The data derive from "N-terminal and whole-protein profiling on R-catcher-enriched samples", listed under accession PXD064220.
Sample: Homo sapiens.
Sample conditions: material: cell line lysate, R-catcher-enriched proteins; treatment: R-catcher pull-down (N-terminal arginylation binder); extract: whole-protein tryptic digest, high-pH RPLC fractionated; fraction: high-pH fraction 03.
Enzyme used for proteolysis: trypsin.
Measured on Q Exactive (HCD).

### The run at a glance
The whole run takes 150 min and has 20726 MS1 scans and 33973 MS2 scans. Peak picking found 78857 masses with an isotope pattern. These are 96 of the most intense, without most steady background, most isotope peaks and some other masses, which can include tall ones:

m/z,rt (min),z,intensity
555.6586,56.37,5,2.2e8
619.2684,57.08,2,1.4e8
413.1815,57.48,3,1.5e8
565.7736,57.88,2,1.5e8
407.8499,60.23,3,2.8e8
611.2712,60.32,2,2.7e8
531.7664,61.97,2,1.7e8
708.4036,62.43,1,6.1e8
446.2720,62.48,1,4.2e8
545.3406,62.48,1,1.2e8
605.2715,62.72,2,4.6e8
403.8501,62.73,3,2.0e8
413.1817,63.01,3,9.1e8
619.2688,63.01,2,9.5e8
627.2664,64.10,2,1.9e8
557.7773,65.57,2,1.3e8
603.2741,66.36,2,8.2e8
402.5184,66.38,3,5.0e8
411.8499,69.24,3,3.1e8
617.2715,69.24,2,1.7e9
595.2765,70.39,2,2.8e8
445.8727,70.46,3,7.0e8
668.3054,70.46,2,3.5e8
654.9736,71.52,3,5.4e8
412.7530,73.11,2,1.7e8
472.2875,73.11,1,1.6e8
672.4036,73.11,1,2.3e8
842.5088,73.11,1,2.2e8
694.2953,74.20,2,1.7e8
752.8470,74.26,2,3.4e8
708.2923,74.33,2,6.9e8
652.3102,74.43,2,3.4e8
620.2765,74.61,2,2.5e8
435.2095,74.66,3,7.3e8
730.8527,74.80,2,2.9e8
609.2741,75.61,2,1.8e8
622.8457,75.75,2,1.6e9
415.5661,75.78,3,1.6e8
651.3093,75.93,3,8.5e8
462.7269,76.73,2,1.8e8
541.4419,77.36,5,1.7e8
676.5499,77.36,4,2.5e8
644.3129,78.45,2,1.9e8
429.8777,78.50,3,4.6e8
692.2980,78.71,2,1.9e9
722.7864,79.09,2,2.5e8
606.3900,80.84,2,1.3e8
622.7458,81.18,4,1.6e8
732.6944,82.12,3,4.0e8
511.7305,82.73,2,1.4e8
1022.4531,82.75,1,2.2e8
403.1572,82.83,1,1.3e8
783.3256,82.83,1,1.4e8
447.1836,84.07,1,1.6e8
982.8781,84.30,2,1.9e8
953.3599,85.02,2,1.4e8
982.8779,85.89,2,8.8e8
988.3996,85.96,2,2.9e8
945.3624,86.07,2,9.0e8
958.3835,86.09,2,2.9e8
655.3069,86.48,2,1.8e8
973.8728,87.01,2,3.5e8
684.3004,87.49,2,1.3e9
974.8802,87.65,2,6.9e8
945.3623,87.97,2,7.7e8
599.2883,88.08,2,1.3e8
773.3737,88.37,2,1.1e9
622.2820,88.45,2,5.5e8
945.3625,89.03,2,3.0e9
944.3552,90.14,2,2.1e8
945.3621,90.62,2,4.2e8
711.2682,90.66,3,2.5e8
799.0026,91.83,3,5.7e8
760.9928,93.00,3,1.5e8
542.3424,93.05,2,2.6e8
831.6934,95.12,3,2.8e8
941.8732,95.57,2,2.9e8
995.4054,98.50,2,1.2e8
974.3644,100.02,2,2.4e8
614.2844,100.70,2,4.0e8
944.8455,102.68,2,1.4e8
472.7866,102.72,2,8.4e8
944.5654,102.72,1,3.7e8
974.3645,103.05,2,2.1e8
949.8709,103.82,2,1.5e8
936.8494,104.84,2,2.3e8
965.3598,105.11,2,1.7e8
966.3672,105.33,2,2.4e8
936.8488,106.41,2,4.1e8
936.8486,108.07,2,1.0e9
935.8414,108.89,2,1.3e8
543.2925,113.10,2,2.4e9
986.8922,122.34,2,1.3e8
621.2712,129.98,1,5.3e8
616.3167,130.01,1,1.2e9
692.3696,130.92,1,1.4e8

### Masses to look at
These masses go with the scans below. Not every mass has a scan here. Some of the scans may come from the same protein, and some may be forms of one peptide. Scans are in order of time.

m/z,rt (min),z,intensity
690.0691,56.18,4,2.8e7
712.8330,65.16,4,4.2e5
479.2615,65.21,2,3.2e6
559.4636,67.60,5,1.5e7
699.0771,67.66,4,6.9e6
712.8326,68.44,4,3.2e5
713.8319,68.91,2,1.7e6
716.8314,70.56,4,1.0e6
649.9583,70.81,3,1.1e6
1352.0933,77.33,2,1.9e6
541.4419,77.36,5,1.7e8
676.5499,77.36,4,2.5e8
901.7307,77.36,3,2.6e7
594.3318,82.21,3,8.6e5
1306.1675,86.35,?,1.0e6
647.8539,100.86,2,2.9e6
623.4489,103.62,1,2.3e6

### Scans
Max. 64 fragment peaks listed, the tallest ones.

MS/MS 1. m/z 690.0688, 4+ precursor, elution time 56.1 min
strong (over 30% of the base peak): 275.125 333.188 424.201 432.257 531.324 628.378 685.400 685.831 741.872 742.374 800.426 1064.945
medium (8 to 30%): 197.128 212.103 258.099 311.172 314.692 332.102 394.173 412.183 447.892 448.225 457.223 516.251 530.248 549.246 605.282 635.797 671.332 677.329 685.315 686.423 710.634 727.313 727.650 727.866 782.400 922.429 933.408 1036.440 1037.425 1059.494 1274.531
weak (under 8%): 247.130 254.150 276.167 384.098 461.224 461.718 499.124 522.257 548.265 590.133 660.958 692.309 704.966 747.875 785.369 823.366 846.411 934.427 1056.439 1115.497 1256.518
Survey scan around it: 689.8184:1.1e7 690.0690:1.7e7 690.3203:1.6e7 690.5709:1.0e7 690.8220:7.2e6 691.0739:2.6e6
Sequence: no peptide assigned

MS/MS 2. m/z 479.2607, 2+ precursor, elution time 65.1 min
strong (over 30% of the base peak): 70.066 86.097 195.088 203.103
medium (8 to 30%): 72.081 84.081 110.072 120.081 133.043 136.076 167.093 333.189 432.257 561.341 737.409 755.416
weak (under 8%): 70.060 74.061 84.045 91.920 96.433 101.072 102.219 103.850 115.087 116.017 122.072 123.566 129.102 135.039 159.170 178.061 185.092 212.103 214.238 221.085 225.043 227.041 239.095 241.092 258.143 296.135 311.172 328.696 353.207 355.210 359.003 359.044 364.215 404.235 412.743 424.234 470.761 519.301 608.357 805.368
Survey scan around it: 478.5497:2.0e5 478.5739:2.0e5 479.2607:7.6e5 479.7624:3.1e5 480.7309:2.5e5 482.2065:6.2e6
Sequence: GHTKLAFPS
Estimated confidence: 0.98
Identified fragments: 70.066 is immonium P | 74.061 is immonium T | 84.081 is immonium K-NH3 | 86.097 is immonium L/I | 110.072 is immonium H | 120.081 is immonium F | 167.093 is a2 | 185.092 is y2-H2O | 195.088 is b2 | 203.103 is y2 | 296.135 is b3 | 424.234 is b4 | 519.301 is b5-H2O | 608.357 is b6 | 737.409 is b7-H2O | 755.416 is b7

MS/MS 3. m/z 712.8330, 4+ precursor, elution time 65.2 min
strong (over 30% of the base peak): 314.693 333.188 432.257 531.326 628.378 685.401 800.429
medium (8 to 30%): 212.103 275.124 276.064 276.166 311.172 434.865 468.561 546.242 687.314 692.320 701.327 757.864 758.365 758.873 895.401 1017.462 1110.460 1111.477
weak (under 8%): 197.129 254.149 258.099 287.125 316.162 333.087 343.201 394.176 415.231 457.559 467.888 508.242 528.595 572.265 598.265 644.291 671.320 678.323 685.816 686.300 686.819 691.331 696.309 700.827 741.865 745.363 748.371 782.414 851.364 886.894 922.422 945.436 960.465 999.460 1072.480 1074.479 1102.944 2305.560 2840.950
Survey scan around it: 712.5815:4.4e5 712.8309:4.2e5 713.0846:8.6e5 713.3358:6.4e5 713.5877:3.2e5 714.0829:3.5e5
Sequence: AQEAPRNMVHPNVIC(cam)DGC(cam)NGPVVGTR
Estimated confidence: 0.90
Identified fragments: 197.129 is int. PV | 212.103 is int. PN | 254.149 is int. GPV | 276.064 is int. C(cam)D | 276.166 is y2 | 311.172 is int. PNV | 314.693 is y6++ | 316.162 is y3-NH3 | 333.087 is int. C(cam)DG | 333.188 is y3 | 343.201 is y7++ | 415.231 is y4-NH3 | 432.257 is y4 | 531.326 is y5 | 628.378 is y6 | 685.401 is y7 | 782.414 is y8-NH3 | 945.436 is b17++ | 999.460 is y10-NH3

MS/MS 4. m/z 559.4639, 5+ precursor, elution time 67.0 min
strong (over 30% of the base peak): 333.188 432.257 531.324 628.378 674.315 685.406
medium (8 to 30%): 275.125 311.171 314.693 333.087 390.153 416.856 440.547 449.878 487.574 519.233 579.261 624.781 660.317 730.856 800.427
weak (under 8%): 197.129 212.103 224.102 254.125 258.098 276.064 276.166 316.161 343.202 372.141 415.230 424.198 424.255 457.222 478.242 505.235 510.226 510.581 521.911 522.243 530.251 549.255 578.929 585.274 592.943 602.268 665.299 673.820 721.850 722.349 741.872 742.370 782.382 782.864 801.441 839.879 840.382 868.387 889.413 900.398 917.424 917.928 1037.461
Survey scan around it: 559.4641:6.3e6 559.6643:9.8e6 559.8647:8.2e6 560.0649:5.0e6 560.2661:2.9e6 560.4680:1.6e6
Against scan 3, this peptide measures about 55.02 Da lighter. Recurring here: that scan's y2, y3, y4, y5, y6, y6++, y7 and y7++. Shifted by that mass, divided by the ion's charge: that scan's b17++ to 917.928 (b16++ here).
Sequence: QEAPRNM(ox)VHPNVIC(cam)DGC(cam)NGPVVGTR
Estimated confidence: 0.80
Other contenders: something else (0.20)
Identified fragments: 197.129 is int. PV | 212.103 is int. PN | 276.064 is int. C(cam)D | 276.166 is y2 | 311.171 is int. PNV | 314.693 is y6++ | 316.161 is y3-NH3 | 333.087 is int. C(cam)DG | 333.188 is y3 | 343.202 is y7++ | 415.230 is y4-NH3 | 424.255 is int. PNVI | 432.257 is y4 | 531.324 is y5 | 628.378 is y6 | 685.406 is y7 | 889.413 is b15++ | 917.424 is y17-H2O++ | 917.928 is b16++

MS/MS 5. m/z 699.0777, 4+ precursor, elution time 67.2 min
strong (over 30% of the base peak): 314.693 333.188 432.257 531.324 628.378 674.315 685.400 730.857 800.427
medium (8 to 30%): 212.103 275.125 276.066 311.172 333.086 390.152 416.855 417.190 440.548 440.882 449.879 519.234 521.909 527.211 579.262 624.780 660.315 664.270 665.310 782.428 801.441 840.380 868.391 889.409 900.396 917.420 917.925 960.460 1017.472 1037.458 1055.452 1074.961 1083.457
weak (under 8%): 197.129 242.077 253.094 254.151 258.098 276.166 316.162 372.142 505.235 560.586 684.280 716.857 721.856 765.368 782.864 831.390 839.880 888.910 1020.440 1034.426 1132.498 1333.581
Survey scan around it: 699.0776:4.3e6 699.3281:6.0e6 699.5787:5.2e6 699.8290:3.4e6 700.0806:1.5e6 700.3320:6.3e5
Against scan 3, the neutral mass is about 55.02 Da lighter. Recurring here: scan 3's y2, y3, y4, y5, y6, y6++ and y7. Moved by the same mass, divided by the ion's charge: scan 3's b17++ to 917.925 (b16++ here).
Sequence: QEAPRNM(ox)VHPNVIC(cam)DGC(cam)NGPVVGTR
Estimated confidence: 0.80
Other contenders: something else (0.20)
Identified fragments: 197.129 is int. PV | 212.103 is int. PN | 254.151 is int. GPV | 276.066 is int. C(cam)D | 276.166 is y2 | 311.172 is int. PNV | 314.693 is y6++ | 316.162 is y3-NH3 | 333.086 is int. C(cam)DG | 333.188 is y3 | 432.257 is y4 | 531.324 is y5 | 628.378 is y6 | 685.400 is y7 | 889.409 is b15++ | 917.420 is y17-H2O++ | 917.925 is b16++ | 1074.961 is b19-NH3++

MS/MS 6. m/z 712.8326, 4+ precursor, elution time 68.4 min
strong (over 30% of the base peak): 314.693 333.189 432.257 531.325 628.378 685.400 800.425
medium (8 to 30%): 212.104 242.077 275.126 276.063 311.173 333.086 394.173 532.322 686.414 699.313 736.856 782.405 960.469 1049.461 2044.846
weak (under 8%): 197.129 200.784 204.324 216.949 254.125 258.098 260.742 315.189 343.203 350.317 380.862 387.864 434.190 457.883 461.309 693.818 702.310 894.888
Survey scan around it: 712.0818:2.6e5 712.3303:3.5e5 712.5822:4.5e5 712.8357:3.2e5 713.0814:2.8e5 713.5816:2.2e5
The same precursor as scan 3, but 3 min later. The peaks in common include that scan's y3, y4, y5, y6, y6++, y7 and y7++.
Sequence: AQEAPRNMVHPNVIC(cam)DGC(cam)NGPVVGTR
Estimated confidence: 0.60
Other contenders: something else (0.40)
Identified fragments: 197.129 is int. PV | 212.104 is int. PN | 276.063 is int. C(cam)D | 311.173 is int. PNV | 314.693 is y6++ | 333.086 is int. C(cam)DG | 333.189 is y3 | 343.203 is y7++ | 432.257 is y4 | 531.325 is y5 | 628.378 is y6 | 685.400 is y7 | 693.818 is y13-H2O++ | 699.313 is int. PNVIC(cam)D

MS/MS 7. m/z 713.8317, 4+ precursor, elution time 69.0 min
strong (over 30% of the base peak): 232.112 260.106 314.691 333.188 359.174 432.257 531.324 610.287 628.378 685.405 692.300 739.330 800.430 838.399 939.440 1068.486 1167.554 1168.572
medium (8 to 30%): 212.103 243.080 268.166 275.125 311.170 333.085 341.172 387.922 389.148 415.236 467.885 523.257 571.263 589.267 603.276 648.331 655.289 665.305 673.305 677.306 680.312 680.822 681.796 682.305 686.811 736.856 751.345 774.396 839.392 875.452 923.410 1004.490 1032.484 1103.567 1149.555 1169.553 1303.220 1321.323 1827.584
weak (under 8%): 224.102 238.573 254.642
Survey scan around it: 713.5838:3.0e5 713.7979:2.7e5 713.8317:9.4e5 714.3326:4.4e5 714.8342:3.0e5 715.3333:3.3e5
Sequence: MMTKKP(ox)GMFFNPEESELDLTYGNR selected as M+1
Estimated confidence: 0.15
Other contenders: MM(ox)TKKPGMFFNPEESELDLTYGNR selected as M+1 (0.15); MMTKKPGM(ox)FFNPEESELDLTYGNR selected as M+1 (0.15); M(ox)MTKKPGMFFNPEESELDLTYGNR selected as M+1 (0.10); something else (0.45)
Identified fragments, taking the likeliest candidate: 610.287 is y5 | 665.305 is b11++ | 838.399 is y7 | 1068.486 is b9 | 1149.555 is y10-H2O | 1167.554 is y10

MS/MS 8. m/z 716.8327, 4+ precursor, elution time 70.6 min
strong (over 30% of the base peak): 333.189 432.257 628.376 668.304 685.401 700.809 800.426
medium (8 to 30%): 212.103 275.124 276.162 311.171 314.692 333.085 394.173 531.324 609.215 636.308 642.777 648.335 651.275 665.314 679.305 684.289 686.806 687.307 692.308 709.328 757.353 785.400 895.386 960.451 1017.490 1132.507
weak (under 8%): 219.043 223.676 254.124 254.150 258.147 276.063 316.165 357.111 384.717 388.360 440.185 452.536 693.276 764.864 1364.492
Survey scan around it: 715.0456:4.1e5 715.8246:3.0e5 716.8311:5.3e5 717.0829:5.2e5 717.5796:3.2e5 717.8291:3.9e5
Against scan 3, this peptide measures about 16.00 Da heavier. The peaks in common include that scan's y2, y3, y4, y5, y6, y6++ and y7.
Sequence: AQEAPRNM(ox)VHPNVIC(cam)DGC(cam)NGPVVGTR
Estimated confidence: 0.55
Other contenders: something else (0.45)
Identified fragments: 212.103 is int. PN | 254.150 is int. GPV | 276.063 is int. C(cam)D | 276.162 is y2 | 311.171 is int. PNV | 314.692 is y6++ | 316.165 is y3-NH3 | 333.085 is int. C(cam)DG | 333.189 is y3 | 432.257 is y4 | 531.324 is y5 | 628.376 is y6 | 636.308 is b6-NH3 | 685.401 is y7

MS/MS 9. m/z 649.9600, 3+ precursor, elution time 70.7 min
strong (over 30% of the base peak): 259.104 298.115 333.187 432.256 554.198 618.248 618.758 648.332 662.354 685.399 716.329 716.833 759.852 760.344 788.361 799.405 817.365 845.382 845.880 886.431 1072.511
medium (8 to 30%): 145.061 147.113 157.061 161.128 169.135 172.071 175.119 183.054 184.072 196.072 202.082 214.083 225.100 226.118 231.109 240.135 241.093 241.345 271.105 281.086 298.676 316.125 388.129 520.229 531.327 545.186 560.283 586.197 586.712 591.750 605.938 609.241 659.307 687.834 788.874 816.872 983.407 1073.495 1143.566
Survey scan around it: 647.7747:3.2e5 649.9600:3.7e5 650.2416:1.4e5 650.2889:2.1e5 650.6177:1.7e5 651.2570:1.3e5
Sequence: GGSNGGSNVGM(ox)EDGERPRR
Estimated confidence: 0.35
Other contenders: something else (0.65)
Identified fragments: 175.119 is y1 | 184.072 is b3-H2O | 202.082 is b3 | 298.115 is b4-H2O | 316.125 is b4 | 659.307 is y11++ | 716.329 is y12++ | 716.833 is y12++ 13C | 759.852 is y13++ | 788.361 is y14++ | 816.872 is y15++

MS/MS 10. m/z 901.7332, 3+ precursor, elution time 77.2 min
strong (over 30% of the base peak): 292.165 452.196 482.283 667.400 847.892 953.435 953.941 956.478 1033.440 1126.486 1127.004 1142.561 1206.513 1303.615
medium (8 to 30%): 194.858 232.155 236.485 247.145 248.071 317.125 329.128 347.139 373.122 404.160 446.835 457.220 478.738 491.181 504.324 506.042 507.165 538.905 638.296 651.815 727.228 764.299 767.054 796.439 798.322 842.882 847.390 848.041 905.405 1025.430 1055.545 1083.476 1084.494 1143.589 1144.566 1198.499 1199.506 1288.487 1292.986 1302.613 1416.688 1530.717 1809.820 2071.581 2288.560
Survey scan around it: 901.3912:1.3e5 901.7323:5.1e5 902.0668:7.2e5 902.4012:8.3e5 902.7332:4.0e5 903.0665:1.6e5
Sequence: YKC(cam)SVC(cam)PDYDLC(cam)SVC(cam)EGKGLHR
Estimated confidence: 0.99
Identified fragments: 248.071 is int. C(cam)S | 292.165 is b2 | 329.128 is int. C(cam)SV-H2O | 347.139 is int. C(cam)SV | 452.196 is b3 | 478.738 is y8++ | 482.283 is y4 | 491.181 is int. PDYD | 507.165 is int. C(cam)SVC(cam) | 638.296 is b5 | 651.815 is y11++ | 667.400 is y6 | 796.439 is y7 | 798.322 is b6 | 847.390 is y14++ | 847.892 is y14++ 13C | 953.435 is y16++ | 953.941 is y16++ 13C | 956.478 is y8 | 1033.440 is y17++ | 1055.545 is y9 | 1126.486 is y19++ | 1142.561 is y10 | 1206.513 is y20++ | 1288.487 is b10 | 1302.613 is y11 | 1303.615 is y11 13C | 1530.717 is y13

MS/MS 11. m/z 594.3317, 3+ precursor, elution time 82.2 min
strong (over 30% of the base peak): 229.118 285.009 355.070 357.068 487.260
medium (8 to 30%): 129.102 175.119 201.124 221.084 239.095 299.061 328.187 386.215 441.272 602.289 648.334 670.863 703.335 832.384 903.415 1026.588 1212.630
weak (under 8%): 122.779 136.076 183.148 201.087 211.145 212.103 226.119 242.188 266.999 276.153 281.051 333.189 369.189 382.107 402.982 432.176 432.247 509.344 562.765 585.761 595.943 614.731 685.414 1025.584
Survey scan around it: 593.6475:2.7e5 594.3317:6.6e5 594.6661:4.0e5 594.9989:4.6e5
Sequence: VEVIKPLVAETDTPNR
Estimated confidence: 0.99
Identified fragments: 175.119 is y1 | 201.124 is a2 | 229.118 is b2 | 328.187 is b3 | 369.189 is y3-NH3 | 386.215 is y3 | 441.272 is b4 | 487.260 is y4 | 602.289 is y5 | 670.863 is y12++ | 703.335 is y6 | 832.384 is y7 | 903.415 is y8 | 1212.630 is y11

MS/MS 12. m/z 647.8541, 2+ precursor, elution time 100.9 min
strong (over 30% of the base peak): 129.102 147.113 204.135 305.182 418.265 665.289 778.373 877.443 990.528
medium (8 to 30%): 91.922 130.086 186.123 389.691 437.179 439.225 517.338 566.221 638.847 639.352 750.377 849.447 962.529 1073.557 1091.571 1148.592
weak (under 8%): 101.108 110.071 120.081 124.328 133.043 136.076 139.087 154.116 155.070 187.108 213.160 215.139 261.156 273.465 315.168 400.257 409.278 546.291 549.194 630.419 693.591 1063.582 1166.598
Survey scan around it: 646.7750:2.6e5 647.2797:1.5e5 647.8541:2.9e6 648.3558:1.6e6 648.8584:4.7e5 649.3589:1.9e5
Sequence: HIENGGVAVLTGK
Estimated confidence: 0.40
Other contenders: something else (0.60)
Identified fragments: 101.108 is immonium K | 110.071 is immonium H | 129.102 is y1-H2O | 130.086 is y1-NH3 | 147.113 is y1 | 186.123 is y2-H2O | 187.108 is y2-NH3 | 204.135 is y2 | 215.139 is int. LT | 305.182 is y3 | 389.691 is b8++ | 400.257 is y4-H2O | 418.265 is y4 | 439.225 is b9++ | 517.338 is y5 | 546.291 is b11++ | 638.847 is p-H2O++ | 639.352 is p-NH3++ | 750.377 is a8 | 778.373 is b8 | 849.447 is a9 | 877.443 is b9 | 962.529 is a10 | 990.528 is b10 | 1063.582 is a11 | 1073.557 is b11-H2O | 1091.571 is b11 | 1148.592 is b12

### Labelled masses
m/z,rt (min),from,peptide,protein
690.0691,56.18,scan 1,unknown,-
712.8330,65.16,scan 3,AQEAPRNMVHPNVIC(cam)DGC(cam)NGPVVGTR,SQSTM1
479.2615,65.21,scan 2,GHTKLAFPS,SQSTM1
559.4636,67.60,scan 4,QEAPRNM(ox)VHPNVIC(cam)DGC(cam)NGPVVGTR (uncertain),"SQSTM1, if the peptide is right"
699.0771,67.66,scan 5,QEAPRNM(ox)VHPNVIC(cam)DGC(cam)NGPVVGTR (uncertain),"SQSTM1, if the peptide is right"
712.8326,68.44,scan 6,AQEAPRNMVHPNVIC(cam)DGC(cam)NGPVVGTR (uncertain),"SQSTM1, if the peptide is right"
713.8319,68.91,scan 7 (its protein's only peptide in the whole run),MMTKKP(ox)GMFFNPEESELDLTYGNR selected as M+1 (only a guess),"G6PD, if the peptide is right (rests on one peptide)"
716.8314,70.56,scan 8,AQEAPRNM(ox)VHPNVIC(cam)DGC(cam)NGPVVGTR (uncertain),"SQSTM1, if the peptide is right"
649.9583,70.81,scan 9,GGSNGGSNVGM(ox)EDGERPRR (only a guess),"PRRC2A, if the peptide is right"
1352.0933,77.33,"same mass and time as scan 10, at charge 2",YKC(cam)SVC(cam)PDYDLC(cam)SVC(cam)EGKGLHR,SQSTM1
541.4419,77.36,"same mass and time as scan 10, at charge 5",YKC(cam)SVC(cam)PDYDLC(cam)SVC(cam)EGKGLHR,SQSTM1
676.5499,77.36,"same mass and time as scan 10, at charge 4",YKC(cam)SVC(cam)PDYDLC(cam)SVC(cam)EGKGLHR,SQSTM1
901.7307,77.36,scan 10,YKC(cam)SVC(cam)PDYDLC(cam)SVC(cam)EGKGLHR,SQSTM1
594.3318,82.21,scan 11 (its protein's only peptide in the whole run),VEVIKPLVAETDTPNR,HMGCR (rests on one peptide)
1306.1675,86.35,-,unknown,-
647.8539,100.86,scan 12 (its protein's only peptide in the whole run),HIENGGVAVLTGK (only a guess),"AIFM1, if the peptide is right (rests on one peptide)"
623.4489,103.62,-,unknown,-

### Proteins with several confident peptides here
- Scans 2, 3 and 10: 3 peptides of Sequestosome-1 (SQSTM1, Q13501). These scans cover residues 114-170 of its 440 residues. Scans 4, 5, 6 and 8 may belong here too.